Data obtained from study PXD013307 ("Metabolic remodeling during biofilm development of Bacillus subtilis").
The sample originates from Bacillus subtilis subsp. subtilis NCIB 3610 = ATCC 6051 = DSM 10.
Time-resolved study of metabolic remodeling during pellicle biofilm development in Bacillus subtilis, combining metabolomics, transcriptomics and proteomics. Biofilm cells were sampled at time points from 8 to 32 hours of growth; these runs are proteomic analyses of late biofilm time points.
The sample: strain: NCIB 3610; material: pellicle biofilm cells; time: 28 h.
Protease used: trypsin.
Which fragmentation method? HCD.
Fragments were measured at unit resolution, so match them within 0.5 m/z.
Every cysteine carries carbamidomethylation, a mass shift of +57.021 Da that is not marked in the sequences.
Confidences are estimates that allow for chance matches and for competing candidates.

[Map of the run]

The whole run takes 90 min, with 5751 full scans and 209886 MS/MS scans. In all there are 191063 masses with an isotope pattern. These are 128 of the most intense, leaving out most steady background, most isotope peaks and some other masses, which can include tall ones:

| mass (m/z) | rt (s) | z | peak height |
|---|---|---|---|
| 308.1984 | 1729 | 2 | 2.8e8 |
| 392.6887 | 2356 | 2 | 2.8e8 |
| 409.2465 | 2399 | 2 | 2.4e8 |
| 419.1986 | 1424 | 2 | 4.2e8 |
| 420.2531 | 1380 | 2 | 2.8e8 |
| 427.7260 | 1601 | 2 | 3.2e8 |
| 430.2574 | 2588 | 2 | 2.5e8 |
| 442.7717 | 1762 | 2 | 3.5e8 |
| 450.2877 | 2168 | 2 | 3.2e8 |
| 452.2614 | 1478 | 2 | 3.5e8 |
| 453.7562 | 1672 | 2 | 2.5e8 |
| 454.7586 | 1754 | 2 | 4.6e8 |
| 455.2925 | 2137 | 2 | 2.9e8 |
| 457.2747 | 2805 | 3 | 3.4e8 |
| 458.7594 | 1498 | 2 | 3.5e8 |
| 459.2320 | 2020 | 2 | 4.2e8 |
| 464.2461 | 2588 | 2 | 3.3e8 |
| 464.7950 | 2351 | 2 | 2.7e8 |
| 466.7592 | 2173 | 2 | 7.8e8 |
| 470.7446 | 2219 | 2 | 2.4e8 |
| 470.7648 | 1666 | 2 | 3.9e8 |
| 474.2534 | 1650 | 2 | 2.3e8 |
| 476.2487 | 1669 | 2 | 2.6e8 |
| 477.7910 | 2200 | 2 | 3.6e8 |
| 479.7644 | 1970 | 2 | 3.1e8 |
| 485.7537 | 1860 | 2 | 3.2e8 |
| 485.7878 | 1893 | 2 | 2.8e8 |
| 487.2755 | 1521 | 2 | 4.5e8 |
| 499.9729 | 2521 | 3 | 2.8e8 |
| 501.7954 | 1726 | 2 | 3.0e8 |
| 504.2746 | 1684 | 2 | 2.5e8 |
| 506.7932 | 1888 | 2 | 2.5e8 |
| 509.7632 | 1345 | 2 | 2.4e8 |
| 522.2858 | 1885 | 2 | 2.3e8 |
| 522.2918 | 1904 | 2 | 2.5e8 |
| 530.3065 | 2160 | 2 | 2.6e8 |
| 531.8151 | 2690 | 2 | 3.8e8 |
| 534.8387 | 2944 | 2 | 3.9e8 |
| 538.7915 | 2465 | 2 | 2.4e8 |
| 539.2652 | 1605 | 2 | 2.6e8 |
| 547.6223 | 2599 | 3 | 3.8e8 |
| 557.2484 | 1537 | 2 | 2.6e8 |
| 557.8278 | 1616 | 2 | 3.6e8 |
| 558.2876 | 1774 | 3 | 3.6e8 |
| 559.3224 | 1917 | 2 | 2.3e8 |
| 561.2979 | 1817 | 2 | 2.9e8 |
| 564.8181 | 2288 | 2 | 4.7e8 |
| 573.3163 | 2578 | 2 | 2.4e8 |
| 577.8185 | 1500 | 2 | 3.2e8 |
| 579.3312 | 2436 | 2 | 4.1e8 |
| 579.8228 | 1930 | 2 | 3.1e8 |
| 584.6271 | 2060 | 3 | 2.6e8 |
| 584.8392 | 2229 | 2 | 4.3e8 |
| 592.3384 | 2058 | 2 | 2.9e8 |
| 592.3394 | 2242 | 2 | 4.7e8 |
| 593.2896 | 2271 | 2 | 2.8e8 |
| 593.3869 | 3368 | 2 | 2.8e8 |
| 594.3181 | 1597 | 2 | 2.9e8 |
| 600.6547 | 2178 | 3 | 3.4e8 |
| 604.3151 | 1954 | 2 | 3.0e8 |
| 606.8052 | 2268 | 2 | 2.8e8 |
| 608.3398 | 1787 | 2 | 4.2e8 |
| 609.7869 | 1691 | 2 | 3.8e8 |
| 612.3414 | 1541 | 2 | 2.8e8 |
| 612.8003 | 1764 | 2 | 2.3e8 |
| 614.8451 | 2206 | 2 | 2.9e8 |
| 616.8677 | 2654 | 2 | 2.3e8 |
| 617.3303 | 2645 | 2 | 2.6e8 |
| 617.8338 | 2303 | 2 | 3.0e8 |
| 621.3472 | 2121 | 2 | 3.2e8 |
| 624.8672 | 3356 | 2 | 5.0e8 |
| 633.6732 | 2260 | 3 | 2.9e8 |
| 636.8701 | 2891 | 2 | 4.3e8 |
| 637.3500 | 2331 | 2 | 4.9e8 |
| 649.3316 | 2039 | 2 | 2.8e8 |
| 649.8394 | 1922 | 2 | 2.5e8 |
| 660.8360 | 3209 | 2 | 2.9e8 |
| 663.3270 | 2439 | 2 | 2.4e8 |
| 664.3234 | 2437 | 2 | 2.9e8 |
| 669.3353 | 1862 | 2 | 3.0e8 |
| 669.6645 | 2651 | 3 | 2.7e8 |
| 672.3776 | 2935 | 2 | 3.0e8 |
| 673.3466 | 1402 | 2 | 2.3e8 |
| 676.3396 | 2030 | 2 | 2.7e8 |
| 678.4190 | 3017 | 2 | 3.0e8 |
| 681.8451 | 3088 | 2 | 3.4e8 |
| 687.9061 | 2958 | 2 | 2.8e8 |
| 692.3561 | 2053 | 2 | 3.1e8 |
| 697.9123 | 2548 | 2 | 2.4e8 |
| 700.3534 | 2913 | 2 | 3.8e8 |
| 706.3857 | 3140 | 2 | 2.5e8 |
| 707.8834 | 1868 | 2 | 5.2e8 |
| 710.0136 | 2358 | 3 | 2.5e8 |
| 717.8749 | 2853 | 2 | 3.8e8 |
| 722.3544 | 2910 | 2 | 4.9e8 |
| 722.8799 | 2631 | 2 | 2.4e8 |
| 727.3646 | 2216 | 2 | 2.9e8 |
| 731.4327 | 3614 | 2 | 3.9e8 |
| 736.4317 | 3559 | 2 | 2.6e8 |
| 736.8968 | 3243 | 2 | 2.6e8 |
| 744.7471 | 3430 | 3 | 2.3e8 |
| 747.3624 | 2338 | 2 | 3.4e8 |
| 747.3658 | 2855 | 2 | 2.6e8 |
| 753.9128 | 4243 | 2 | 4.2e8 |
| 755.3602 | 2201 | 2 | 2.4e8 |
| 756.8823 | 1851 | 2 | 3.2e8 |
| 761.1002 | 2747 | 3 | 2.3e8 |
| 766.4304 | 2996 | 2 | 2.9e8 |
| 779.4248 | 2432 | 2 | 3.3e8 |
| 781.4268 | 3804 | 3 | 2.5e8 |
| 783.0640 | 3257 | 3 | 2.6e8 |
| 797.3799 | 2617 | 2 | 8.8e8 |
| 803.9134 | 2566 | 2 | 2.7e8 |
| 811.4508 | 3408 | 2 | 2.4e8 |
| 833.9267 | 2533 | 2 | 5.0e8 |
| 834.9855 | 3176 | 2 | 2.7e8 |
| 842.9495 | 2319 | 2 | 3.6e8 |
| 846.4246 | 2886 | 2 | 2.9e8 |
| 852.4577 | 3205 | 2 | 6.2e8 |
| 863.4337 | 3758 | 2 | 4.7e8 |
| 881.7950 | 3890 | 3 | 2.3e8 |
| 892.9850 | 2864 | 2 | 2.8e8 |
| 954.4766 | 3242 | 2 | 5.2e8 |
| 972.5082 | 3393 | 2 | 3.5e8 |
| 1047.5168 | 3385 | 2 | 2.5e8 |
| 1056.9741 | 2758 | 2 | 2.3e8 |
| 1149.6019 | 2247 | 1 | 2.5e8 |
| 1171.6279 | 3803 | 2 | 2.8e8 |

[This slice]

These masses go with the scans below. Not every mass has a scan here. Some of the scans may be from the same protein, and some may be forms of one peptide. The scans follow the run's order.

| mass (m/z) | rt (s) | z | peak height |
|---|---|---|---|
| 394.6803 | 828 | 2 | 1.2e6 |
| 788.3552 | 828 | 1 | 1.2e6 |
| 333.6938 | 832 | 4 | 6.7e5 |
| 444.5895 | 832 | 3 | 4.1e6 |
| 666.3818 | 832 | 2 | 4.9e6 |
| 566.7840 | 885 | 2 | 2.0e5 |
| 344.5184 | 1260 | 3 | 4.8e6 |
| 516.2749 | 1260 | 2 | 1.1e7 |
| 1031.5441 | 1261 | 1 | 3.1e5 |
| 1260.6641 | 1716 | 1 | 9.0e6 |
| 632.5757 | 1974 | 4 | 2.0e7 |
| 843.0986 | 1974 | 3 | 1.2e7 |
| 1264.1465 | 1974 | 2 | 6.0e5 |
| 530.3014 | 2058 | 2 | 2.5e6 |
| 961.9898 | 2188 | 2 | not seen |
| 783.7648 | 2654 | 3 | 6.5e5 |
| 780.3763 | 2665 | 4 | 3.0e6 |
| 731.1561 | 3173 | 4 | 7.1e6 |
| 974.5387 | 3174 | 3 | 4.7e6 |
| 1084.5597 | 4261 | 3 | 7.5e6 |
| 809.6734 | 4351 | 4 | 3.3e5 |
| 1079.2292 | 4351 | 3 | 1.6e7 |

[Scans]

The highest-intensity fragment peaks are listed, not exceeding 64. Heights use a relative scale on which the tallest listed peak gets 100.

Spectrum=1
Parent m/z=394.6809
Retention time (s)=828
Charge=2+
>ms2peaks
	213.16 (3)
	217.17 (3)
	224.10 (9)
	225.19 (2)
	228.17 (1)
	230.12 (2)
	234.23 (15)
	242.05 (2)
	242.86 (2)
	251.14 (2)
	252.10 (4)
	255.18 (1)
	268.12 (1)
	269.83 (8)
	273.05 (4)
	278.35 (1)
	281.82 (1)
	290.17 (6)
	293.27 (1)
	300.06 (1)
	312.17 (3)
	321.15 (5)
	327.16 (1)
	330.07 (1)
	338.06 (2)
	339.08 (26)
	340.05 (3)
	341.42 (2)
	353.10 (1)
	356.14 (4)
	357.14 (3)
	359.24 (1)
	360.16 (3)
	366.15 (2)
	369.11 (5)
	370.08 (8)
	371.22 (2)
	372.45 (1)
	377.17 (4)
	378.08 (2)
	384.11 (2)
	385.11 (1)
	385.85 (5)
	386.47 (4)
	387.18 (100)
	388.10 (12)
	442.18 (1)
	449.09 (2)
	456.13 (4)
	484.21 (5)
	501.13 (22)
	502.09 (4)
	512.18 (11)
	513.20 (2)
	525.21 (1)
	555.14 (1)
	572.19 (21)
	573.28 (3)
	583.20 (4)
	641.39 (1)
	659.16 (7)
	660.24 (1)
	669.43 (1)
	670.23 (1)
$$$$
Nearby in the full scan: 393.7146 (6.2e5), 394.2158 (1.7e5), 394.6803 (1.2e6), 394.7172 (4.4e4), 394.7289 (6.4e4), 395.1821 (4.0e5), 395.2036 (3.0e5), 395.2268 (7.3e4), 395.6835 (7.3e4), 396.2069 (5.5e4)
Proposed peptides:
  ESANPDR - 99%
What each peak is:
ion	m/z
y3	387.18
y4	501.13
y5	572.19
y3 13C	388.10
y3-17	370.08
y6	659.16
y2	290.17
y3-18	369.11
y4-17	484.21
y2-17	273.05
y4 13C	502.09
y5 13C	573.28
b2	217.17
b4-18	384.11
y3-17 13C	371.22
y6 13C	660.24

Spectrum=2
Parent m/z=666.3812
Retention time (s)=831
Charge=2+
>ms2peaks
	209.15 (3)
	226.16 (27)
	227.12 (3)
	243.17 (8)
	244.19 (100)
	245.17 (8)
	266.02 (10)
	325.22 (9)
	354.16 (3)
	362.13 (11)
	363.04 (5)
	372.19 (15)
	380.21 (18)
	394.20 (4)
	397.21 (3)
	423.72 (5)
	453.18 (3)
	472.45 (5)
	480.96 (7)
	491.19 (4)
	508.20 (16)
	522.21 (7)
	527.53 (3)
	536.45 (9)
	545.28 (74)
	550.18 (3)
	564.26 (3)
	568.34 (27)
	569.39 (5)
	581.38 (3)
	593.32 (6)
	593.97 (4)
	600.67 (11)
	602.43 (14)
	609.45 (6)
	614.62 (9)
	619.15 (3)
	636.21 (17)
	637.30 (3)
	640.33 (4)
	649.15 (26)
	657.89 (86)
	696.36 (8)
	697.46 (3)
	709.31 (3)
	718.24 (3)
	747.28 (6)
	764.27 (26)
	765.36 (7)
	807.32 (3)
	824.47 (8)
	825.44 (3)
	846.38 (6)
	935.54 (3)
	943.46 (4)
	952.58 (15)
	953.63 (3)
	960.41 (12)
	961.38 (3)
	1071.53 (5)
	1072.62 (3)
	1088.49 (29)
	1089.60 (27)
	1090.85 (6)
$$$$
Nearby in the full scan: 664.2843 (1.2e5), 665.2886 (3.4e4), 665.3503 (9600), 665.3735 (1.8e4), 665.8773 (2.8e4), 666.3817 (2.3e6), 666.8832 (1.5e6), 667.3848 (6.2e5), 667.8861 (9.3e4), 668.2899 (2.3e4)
Proposed peptides:
  NQHQQKPVKPK - 99%
What each peak is:
ion	m/z
y2	244.19
y9^2+	545.28
b9	1088.49
y2-18 or b2-17	226.16
y5	568.34
y9	1089.60
b6	764.27
b3	380.21
b5	636.21
b4	508.20
y8	952.58
y3	372.19
b8	960.41
b3-18	362.13
y7	824.47
y6	696.36
b2	243.17
b6 13C	765.36
y10^2+	609.45
b6-17	747.28
y5 13C	569.39
b8-17	943.46
b4-17	491.19
y8-17	935.54
b8 13C	961.38
y7 13C	825.44
b5-17	619.15
y4-18	453.18
y8 13C	953.63
b5 13C	637.30
y3-18	354.16
y6 13C	697.46

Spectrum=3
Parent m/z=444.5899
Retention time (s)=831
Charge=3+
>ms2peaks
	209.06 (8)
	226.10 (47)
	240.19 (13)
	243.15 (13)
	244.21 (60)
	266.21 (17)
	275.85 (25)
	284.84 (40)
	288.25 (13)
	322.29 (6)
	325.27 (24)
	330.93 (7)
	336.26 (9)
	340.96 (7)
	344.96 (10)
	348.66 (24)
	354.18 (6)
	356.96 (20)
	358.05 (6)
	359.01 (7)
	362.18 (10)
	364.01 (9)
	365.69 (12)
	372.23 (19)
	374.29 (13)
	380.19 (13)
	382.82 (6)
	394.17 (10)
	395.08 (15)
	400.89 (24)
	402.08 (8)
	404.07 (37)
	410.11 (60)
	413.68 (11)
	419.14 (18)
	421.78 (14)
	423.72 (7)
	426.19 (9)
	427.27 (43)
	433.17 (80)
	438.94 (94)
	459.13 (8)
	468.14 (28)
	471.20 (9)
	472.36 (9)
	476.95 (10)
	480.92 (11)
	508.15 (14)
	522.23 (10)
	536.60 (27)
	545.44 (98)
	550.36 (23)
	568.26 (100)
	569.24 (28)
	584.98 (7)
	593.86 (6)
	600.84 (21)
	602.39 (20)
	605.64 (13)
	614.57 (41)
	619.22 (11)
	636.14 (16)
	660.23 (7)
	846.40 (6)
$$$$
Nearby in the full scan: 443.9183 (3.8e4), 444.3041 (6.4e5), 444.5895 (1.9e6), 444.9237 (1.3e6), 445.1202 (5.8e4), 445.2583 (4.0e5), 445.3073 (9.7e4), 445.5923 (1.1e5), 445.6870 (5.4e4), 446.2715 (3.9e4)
The same neutral mass as scan 2, at another charge and at about the same time. Recurring here: that scan's b2, b3, b4, b5, y2, y3, y5 and y9^2+.
Proposed peptides:
  NQHQQKPVKPK - 99%
What each peak is:
ion	m/z
y5	568.26
y9^2+	545.44
p-18^3+	438.94
y2	244.21
y2-18 or b2-17	226.10
y5^2+	284.84
y5 13C	569.24
y6^2+	348.66
y3	372.23
b5	636.14
b4	508.15
b2	243.15
b3	380.19
b8^2+	480.92
b3-18	362.18
y8^2+	476.95
y4	471.20
b6^2+	382.82
y3-18	354.18

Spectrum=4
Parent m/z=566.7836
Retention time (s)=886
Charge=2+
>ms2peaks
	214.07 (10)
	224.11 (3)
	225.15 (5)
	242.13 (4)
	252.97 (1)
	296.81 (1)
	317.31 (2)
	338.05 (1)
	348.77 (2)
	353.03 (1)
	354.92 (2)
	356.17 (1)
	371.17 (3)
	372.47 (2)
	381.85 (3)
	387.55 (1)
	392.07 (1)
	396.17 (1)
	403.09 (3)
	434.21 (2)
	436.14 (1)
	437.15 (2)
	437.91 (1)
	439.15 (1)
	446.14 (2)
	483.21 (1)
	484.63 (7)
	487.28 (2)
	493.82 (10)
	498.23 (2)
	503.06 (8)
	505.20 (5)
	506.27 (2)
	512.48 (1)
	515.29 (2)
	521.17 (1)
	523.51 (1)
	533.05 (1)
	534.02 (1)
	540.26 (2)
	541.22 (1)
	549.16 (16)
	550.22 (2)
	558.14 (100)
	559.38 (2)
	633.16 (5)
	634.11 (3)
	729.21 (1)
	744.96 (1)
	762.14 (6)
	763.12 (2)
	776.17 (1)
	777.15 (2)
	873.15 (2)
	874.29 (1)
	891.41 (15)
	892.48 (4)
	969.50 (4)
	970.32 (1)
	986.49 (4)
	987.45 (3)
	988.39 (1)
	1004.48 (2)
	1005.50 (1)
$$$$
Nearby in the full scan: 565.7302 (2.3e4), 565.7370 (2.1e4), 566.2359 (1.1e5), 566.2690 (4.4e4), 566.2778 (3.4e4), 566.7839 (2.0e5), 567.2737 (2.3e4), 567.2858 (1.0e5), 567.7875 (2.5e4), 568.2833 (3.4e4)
Proposed peptides:
  QLEEQRSDK - 99%
What each peak is:
ion	m/z
p-18^2+	558.14
y7	891.41
b8^2+ or y8-18^2+	493.82
a2	214.07
y5	633.16
b2-17	225.15
y4	505.20
b2	242.13
b8-17	969.50
y7 13C	892.48
b2-18	224.11
b3	371.17
y6^2+	381.85
y5 13C	634.11
y7^2+	446.14
y4-18	487.28
y4 13C	506.27
b8-17 13C	970.32

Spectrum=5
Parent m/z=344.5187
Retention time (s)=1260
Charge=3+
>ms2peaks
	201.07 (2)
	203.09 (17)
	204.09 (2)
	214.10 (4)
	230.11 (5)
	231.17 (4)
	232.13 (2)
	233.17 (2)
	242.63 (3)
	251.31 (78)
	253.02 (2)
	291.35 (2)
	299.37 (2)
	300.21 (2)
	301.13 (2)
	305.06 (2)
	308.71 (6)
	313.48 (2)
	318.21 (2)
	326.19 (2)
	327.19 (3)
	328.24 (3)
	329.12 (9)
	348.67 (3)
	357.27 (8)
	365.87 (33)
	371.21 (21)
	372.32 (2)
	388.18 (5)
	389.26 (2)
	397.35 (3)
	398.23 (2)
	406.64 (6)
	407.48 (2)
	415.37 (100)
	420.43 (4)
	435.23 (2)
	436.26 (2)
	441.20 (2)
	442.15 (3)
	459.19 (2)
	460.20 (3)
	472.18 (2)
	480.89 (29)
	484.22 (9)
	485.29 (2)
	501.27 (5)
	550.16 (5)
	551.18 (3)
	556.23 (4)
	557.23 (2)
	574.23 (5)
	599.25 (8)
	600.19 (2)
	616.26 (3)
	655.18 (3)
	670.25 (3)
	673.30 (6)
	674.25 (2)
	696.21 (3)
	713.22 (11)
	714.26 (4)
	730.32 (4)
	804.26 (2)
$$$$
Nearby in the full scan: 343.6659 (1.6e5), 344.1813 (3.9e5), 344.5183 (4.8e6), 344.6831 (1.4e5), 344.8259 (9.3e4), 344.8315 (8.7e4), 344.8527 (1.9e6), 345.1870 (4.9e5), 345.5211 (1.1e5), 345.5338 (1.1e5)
Proposed peptides:
  AMVNDIGRR - 99%
What each peak is:
ion	m/z
y7^2+	415.37
y4^2+	251.31
y6^2+	365.87
y8^2+	480.89
y3-17	371.21
b2	203.09
y6-17	713.22
y4-17	484.22
y5-17	599.25
y5^2+	308.71
y4	501.27
y3	388.18
y6-17 13C	714.26
y6	730.32
y5	616.26
y4-17 13C	485.29
y5-17 13C	600.19
y3 13C	389.26
y3-17 13C	372.32

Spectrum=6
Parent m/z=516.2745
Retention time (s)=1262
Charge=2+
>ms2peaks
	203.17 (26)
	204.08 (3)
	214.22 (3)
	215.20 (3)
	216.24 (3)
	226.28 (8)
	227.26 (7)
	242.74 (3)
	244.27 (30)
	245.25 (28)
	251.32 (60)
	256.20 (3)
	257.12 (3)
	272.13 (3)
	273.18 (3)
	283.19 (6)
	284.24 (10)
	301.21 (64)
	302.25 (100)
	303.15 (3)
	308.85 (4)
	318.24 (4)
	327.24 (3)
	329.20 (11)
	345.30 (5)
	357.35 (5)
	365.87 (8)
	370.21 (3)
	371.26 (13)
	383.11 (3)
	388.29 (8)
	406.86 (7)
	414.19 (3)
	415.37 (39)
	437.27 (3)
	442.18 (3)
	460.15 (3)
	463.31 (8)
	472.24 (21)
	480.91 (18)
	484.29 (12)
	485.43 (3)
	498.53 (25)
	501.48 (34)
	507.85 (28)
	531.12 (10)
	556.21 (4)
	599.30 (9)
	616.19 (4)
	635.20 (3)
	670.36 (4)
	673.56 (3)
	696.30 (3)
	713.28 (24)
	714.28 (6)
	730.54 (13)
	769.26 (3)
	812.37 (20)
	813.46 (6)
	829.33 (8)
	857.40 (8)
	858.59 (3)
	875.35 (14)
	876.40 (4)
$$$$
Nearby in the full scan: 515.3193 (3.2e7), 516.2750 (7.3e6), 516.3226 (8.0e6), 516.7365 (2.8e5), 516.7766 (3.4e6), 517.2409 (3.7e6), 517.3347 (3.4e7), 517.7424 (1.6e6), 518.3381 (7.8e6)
The same neutral mass as scan 5, at another charge and at about the same time. The peaks in common include that scan's b2, y4, y4^2+, y6, y6^2+, y7^2+ and y8^2+.
Proposed peptides:
  AMVNDIGRR - 99%
What each peak is:
ion	m/z
b3	302.25
y4^2+	251.32
y7^2+	415.37
y4	501.48
b2	203.17
y8^2+	480.91
y3-17	371.26
y6	730.54
y4-17	484.29
b5	531.12
b3-18	284.24
y5-17	599.30
y6^2+	365.87
b8	857.40
b8 13C	858.59
y3-18	370.21
y4-17 13C	485.43

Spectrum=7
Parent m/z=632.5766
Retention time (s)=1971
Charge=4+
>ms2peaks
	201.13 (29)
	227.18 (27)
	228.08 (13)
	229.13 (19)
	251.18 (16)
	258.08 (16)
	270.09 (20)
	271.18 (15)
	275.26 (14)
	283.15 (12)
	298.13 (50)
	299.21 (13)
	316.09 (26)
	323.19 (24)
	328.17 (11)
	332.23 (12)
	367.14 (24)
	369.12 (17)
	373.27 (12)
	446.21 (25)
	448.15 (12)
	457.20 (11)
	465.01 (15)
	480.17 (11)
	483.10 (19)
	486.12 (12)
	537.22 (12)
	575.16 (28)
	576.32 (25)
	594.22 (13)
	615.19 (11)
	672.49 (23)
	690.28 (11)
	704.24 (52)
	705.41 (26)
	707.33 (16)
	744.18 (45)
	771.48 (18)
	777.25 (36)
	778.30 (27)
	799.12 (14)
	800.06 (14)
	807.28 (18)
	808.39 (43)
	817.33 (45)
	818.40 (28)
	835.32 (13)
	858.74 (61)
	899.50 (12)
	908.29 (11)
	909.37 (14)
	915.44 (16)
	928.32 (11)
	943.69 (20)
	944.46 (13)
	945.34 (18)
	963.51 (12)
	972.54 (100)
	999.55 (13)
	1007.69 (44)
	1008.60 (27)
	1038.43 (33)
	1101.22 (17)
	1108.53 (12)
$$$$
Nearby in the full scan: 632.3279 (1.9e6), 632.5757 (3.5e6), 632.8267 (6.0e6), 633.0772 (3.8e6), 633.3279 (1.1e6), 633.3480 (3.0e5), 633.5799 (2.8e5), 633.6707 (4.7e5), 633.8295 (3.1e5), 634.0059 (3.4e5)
Proposed peptides:
  VVEGEAGGITQHIGAYQIEENGKK - 99%
What each peak is:
ion	m/z
y15^2+	858.74
y6	704.24
y13^2+	744.18
y7	817.33
y19^2+	1007.69
y14^2+	808.39
y22^3+	777.25
y5	575.16
y7 13C	818.40
y6 13C	705.41
y4	446.21
b4-18	367.14
y17^2+	943.69
y8	945.34
y2	275.26
y3	332.23
y9	1108.53
b3	328.17

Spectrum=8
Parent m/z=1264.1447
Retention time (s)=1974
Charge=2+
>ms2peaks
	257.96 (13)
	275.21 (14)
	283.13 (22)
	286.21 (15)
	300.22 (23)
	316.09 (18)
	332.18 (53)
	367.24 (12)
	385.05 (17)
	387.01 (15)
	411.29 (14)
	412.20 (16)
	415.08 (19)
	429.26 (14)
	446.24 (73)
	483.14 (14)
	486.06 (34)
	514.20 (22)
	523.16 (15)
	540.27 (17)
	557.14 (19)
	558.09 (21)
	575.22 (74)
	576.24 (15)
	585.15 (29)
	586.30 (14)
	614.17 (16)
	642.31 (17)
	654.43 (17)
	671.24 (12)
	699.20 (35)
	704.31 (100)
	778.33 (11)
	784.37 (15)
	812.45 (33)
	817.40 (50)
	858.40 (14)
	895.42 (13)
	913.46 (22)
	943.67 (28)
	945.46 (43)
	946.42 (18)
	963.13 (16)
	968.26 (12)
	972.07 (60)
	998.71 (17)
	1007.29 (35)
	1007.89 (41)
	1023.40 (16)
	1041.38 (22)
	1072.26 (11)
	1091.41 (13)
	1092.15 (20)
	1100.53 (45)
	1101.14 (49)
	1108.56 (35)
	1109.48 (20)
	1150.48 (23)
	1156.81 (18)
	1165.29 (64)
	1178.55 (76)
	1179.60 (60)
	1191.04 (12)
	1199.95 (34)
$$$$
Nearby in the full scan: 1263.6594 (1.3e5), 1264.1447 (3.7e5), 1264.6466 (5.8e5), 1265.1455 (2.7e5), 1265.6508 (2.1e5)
Same neutral mass as scan 7, at another charge and at about the same time. Shared peaks include scan 7's y4, y5, y6, y7, y8, y9, y15^2+ and y17^2+.
Proposed peptides:
  VVEGEAGGITQHIGAYQIEENGKK - 99%
What each peak is:
ion	m/z
y6	704.31
b12	1178.55
y5	575.22
y4	446.24
y22^2+	1165.29
y10	1179.60
y18^2+	972.07
y3	332.18
y7	817.40
y21^2+	1100.53
y8	945.46
b8	699.20
y9	1108.56
b9	812.45
b6	585.15
y17^2+	943.67
a3	300.22
b11	1041.38
b5	514.20
b10	913.46
y9 13C	1109.48
y8 13C	946.42
b7	642.31
b4	385.05
b11-18	1023.40
a7	614.17
y5 13C	576.24
a9	784.37
y15^2+	858.40
y2	275.21
b6 13C	586.30
b10-18	895.42
a8	671.24
b4-18	367.24
y20^2+	1072.26

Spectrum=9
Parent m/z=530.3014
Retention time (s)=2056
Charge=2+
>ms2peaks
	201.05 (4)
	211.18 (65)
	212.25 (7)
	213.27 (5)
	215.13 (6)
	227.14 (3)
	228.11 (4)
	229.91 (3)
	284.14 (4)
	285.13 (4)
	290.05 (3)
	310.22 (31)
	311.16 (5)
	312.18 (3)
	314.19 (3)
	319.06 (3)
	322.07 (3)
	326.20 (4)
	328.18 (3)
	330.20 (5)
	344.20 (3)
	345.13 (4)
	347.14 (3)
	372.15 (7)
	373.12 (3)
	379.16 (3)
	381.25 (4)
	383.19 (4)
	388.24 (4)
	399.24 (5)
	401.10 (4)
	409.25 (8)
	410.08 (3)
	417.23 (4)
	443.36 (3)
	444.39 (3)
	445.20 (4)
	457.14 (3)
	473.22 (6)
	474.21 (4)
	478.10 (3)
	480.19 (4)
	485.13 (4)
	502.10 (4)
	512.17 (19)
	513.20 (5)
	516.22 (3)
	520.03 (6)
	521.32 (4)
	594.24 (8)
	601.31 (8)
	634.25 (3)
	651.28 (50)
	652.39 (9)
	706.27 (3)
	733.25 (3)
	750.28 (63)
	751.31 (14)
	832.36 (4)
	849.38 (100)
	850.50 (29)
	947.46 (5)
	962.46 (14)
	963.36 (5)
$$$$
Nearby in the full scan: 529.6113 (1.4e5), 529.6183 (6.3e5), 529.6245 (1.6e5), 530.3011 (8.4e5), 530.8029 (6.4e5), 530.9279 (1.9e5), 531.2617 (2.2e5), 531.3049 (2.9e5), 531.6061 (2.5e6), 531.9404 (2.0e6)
Proposed peptides:
  PIVVGNTFGR - 99%
What each peak is:
ion	m/z
y8	849.38
b2	211.18
y7	750.28
y6	651.28
b3	310.22
y8 13C	850.50
y9	962.46
y7 13C	751.31
y6 13C	652.39
b4	409.25
y5	594.24
y9 13C	963.36
y8-17	832.36
y4	480.19
a4	381.25
y6-17	634.25
y3	379.16

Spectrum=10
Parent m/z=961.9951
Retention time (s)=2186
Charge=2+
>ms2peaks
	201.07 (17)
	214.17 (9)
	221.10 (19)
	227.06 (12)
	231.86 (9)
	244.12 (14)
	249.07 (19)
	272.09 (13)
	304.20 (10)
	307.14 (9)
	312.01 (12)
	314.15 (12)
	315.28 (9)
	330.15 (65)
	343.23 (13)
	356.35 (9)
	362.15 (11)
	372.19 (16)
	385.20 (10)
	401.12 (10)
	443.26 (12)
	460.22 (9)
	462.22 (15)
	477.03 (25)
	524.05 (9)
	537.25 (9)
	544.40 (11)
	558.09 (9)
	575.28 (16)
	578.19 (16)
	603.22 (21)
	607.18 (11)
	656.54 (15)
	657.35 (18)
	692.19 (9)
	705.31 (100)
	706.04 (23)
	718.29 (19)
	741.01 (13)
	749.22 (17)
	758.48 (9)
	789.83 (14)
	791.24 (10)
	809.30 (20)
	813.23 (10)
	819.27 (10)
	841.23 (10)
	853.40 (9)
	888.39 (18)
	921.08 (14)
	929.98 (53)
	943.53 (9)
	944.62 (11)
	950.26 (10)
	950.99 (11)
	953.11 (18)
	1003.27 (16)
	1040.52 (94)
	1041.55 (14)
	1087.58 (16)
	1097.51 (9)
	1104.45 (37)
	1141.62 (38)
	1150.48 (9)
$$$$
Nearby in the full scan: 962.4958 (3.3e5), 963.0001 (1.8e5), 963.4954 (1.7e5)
Proposed peptides:
  KITFLDTPGHAAFTTM[+15.9949]R - 90%
What each peak is:
ion	m/z
y10	1104.45
b5	603.22
b6	718.29
p-18^2+	953.11
a5	575.28
a4	462.22
b3	343.23
y7	813.23
b7	819.27
y8	950.26
y4	524.05
a2	214.17

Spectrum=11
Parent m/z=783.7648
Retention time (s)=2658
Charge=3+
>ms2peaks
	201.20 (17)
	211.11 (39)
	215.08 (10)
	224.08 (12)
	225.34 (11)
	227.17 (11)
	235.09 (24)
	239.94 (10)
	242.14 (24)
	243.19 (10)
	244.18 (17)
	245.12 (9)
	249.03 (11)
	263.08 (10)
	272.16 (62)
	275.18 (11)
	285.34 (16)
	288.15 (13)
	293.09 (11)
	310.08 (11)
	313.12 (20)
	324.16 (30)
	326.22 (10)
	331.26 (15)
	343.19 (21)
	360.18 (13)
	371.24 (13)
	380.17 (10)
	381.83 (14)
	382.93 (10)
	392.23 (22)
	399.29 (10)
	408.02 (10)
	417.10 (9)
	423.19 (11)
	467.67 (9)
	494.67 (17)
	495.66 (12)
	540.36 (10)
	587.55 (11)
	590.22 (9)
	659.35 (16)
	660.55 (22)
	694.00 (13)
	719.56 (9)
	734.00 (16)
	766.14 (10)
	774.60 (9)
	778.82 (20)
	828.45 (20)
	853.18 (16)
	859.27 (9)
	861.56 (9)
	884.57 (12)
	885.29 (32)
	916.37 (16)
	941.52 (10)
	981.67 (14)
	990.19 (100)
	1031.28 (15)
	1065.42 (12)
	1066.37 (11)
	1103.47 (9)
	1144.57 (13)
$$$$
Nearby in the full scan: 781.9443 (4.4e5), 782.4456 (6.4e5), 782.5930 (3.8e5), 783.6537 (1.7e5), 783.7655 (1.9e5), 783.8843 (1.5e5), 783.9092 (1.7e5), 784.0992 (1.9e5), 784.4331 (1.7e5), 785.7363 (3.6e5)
Proposed peptides:
  AAEVPIIVAVNKIDKESANPDR - 99%
What each peak is:
ion	m/z
y18^2+	990.19
b3	272.16
y16^2+	885.29
y14^2+	778.82
y15^2+	828.45
a3	244.18
y6	659.35
y8	916.37
y10	1144.57
y12^2+	694.00
b4	371.24
y17^2+	941.52

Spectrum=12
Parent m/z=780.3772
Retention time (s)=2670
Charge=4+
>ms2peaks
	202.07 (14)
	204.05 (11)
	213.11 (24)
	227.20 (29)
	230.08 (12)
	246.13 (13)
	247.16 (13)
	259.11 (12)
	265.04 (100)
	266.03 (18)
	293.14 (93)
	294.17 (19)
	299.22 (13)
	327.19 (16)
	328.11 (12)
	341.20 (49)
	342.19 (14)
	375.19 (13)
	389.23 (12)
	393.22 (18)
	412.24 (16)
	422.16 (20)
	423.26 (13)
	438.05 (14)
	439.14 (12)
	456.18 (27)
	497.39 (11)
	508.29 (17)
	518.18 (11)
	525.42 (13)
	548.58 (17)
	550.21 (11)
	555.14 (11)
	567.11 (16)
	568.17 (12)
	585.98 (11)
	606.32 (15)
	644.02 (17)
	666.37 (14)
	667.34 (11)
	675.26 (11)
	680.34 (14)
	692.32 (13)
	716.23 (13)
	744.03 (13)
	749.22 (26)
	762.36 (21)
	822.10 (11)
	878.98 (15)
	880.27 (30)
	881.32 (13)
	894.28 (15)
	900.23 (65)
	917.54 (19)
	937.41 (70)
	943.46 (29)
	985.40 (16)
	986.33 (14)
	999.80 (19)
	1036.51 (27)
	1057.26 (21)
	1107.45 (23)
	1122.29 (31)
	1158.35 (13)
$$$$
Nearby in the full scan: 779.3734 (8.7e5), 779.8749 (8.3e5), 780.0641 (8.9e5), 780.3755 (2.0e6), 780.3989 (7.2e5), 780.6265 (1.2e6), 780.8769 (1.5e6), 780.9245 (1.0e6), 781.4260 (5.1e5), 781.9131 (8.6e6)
Proposed peptides:
  YEEPDNEEDLEIRPPVVTIMGHVDHGK - 99%
What each peak is:
ion	m/z
a2	265.04
b2	293.14
y24^3+	900.23
y3	341.20
y8	880.27
y4	456.18
y7	749.22
y19^2+	1057.26
b3	422.16
y18^2+	999.80
y16^2+	878.98
y14^2+	744.03
y8 13C	881.32
y6	692.32
y5	555.14
y6-17	675.26
y2	204.05
y9^2+	497.39
y15^2+	822.10

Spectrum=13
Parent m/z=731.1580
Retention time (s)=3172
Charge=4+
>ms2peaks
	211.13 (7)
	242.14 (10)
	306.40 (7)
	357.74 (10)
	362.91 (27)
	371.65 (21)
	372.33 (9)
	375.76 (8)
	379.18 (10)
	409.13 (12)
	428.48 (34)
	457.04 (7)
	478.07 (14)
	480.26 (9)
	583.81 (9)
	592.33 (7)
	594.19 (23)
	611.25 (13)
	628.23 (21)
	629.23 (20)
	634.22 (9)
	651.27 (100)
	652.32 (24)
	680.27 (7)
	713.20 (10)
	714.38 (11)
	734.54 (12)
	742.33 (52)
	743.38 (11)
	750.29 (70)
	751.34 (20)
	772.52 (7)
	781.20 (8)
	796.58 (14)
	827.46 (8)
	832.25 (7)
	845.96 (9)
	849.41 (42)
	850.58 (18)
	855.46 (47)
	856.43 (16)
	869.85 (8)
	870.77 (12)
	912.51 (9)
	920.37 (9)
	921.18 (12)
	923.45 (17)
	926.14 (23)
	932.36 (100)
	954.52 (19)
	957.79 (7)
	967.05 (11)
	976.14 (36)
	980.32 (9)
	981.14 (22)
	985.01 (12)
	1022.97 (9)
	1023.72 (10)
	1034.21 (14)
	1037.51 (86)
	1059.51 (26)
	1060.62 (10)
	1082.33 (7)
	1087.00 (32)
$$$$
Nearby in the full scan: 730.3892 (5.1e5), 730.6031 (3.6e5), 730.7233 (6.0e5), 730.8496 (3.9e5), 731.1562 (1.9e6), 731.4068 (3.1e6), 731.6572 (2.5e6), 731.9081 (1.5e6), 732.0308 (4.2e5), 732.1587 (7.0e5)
Compared with scan 9, the neutral mass is about 1862.01 Da heavier. Shared peaks include that scan's y3, y4, y5, y6, y7 and y8.
Proposed peptides:
  GRGSVATLLVQTGTLHVGDPIVVGNTFGR - 99%
What each peak is:
ion	m/z
y6	651.27
b19^2+	932.36
b21^2+	1037.51
y7	750.29
b8	742.33
b9	855.46
y8	849.41
b9^2+	428.48
b22^2+	1087.00
y10	1059.51
y6 13C	652.32
y5	594.19
b8^2+	371.65
y7 13C	751.34
b10	954.52
y8 13C	850.58
b9 13C	856.43
y20^2+	1034.21
b16^2+	796.58
b7-18	611.25
y14^2+	734.54
b8 13C	743.38
a8	714.38
y3	379.18
y10 13C	1060.62
y6-17	634.22
b17^2+	845.96
b20^2+	980.32
y4	480.26
y18^2+	920.37
y17^2+	869.85
y7^2+	375.76
a9	827.46
b12^2+	592.33
b5	457.04

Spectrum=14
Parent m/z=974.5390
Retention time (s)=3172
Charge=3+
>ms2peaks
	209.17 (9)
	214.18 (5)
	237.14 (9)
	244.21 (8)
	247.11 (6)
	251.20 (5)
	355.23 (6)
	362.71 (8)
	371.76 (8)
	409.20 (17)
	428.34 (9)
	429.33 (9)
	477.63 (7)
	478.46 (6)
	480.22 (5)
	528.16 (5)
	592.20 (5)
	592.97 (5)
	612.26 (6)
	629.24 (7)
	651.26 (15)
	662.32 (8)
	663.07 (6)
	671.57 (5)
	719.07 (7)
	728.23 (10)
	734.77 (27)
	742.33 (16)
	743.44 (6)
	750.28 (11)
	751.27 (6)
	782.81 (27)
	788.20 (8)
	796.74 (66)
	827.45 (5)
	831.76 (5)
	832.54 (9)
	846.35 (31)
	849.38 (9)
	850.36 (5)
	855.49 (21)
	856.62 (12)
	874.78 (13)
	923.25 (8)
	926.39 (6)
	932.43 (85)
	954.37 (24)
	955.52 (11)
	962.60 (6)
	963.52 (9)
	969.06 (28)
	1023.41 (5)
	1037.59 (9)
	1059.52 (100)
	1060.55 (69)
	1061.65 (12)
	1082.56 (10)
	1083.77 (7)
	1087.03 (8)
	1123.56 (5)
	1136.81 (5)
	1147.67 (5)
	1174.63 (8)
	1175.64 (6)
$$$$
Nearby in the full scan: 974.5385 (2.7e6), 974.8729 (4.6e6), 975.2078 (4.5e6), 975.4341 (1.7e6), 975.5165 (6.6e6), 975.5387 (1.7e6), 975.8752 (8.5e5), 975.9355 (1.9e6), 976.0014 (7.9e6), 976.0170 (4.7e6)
The same neutral mass as scan 13, at another charge and at about the same time. The peaks in common include that scan's b19^2+, b22^2+, y4, y6, y7, y8, y10 and y14^2+.
Proposed peptides:
  GRGSVATLLVQTGTLHVGDPIVVGNTFGR - 99%
What each peak is:
ion	m/z
y10	1059.52
b19^2+	932.43
y10 13C	1060.55
b16^2+	796.74
b17^2+	846.35
y14^2+	734.77
b10	954.37
b9	855.49
b8	742.33
y6	651.26
b18^2+	874.78
b9 13C	856.62
b10 13C	955.52
y7	750.28
b11	1082.56
b15^2+	728.23
y16-18^2+	832.54
b9^2+	428.34
y8	849.38
b8^2+	371.76
b22^2+	1087.03
b14-18^2+	662.32
y11	1174.63
b7	629.24
y7 13C	751.27
y11 13C	1175.64
b7-17	612.26
b8 13C	743.44
y9	962.60
a9	827.45
b6	528.16
y8 13C	850.36
y4	480.22

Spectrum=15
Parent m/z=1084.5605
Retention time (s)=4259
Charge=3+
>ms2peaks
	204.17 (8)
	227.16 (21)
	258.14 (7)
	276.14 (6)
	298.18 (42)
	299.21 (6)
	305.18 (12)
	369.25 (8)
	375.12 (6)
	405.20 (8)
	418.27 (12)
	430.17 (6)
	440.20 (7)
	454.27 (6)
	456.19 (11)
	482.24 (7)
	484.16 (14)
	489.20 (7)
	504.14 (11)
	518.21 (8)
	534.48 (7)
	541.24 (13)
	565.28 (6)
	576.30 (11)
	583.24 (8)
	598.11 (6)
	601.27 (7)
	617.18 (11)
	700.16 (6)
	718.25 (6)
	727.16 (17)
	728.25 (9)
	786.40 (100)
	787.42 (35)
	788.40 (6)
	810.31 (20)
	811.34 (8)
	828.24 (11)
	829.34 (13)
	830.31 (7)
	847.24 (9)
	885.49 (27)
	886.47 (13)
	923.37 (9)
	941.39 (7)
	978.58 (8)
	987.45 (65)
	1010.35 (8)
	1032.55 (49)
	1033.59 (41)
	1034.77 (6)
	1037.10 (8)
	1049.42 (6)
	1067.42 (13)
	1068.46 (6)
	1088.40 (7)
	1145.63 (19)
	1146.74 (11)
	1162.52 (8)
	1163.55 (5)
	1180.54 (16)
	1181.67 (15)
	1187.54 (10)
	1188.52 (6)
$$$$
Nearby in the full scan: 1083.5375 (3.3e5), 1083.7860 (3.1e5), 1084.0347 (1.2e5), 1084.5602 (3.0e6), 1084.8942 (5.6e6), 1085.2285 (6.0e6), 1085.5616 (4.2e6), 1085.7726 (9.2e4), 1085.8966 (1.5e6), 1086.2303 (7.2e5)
Proposed peptides:
  VM[+15.9949]QELTEYGLVPEAWGGETIFVPLSALTGK - 99%
What each peak is:
ion	m/z
y8	786.40
y19^2+	987.45
y10	1032.55
y8 13C	787.42
y9	885.49
y11	1145.63
b10	1180.54
b10 13C	1181.67
b7-18	829.34
y9 13C	886.47
b9	1067.42
y3	305.18
y4	418.27
b4	504.14
y6	576.30
b5	617.18
y11 13C	1146.74
b7	847.24
b10-18	1162.52
b8	1010.35
y2	204.17
y5	489.20
b9 13C	1068.46
b6	718.25
b9-18	1049.42
b3	375.12

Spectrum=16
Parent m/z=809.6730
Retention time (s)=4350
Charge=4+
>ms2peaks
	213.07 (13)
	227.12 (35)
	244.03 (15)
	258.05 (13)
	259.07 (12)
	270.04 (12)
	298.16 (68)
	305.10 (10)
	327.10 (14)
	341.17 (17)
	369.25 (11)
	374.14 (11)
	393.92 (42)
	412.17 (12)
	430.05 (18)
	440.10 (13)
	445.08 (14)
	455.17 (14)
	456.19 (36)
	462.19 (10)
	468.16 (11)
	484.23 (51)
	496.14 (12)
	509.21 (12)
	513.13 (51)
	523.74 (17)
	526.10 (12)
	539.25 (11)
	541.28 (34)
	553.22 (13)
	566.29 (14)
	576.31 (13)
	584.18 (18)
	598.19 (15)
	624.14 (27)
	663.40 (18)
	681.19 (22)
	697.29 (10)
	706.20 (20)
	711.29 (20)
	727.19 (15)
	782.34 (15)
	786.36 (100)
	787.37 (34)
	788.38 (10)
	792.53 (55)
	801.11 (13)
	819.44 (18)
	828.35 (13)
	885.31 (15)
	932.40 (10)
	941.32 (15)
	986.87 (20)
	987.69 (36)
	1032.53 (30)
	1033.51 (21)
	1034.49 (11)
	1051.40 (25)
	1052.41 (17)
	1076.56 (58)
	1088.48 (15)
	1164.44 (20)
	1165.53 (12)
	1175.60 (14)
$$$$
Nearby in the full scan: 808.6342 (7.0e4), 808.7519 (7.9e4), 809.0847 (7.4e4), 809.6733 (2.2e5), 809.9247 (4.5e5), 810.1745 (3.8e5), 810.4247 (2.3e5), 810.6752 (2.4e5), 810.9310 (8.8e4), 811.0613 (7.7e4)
Relative to scan 15, the neutral mass is about 16.00 Da lighter. Shared peaks include scan 15's y3, y6, y8, y9 and y10. Moved by the same mass: scan 15's b9 to 1051.40, b10 to 1164.44.
Proposed peptides:
  VMQELTEYGLVPEAWGGETIFVPLSALTGK - 90%
What each peak is:
ion	m/z
y8	786.36
y8^2+	393.92
y8 13C	787.37
y10	1032.53
b9	1051.40
y10 13C	1033.51
b10	1164.44
b5-17	584.18
b3-18	341.17
b9 13C	1052.41
y9	885.31
y6	576.31
b2-18	213.07
b10 13C	1165.53
y3	305.10

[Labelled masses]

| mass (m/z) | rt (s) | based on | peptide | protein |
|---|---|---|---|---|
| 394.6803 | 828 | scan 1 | ESANPDR | infB |
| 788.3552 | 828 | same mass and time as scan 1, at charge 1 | ESANPDR | infB |
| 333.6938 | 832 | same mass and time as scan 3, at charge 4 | NQHQQKPVKPK | infB |
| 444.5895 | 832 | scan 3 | NQHQQKPVKPK | infB |
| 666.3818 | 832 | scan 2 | NQHQQKPVKPK | infB |
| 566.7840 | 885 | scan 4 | QLEEQRSDK | infB |
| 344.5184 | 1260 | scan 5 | AMVNDIGRR | infB |
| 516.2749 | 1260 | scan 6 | AMVNDIGRR | infB |
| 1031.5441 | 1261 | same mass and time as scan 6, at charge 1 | AMVNDIGRR | infB |
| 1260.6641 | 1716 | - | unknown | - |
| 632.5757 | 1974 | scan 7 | VVEGEAGGITQHIGAYQIEENGKK | infB |
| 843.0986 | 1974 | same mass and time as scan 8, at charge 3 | VVEGEAGGITQHIGAYQIEENGKK | infB |
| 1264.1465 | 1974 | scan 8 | VVEGEAGGITQHIGAYQIEENGKK | infB |
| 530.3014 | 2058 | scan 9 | PIVVGNTFGR | infB |
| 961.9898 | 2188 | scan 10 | KITFLDTPGHAAFTTM[+15.9949]R | infB |
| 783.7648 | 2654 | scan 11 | AAEVPIIVAVNKIDKESANPDR | infB |
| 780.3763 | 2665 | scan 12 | YEEPDNEEDLEIRPPVVTIMGHVDHGK | infB |
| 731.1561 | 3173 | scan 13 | GRGSVATLLVQTGTLHVGDPIVVGNTFGR | infB |
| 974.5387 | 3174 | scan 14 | GRGSVATLLVQTGTLHVGDPIVVGNTFGR | infB |
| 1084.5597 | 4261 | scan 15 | VM[+15.9949]QELTEYGLVPEAWGGETIFVPLSALTGK | infB |
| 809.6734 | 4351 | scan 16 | VMQELTEYGLVPEAWGGETIFVPLSALTGK | infB |
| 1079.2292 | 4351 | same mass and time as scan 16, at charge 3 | VMQELTEYGLVPEAWGGETIFVPLSALTGK | infB |

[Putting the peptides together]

- Scans 1, 2, 3, 4, 5, 6, 7, 8, 9, 10, 11, 12, 13, 14, 15 and 16: 11 peptides of Translation initiation factor IF-2 (infB, P17889). These scans cover residues 120-130, 206-232, 244-283, 316-367, 405-433, 436-444 and 489-497 of its 716 residues.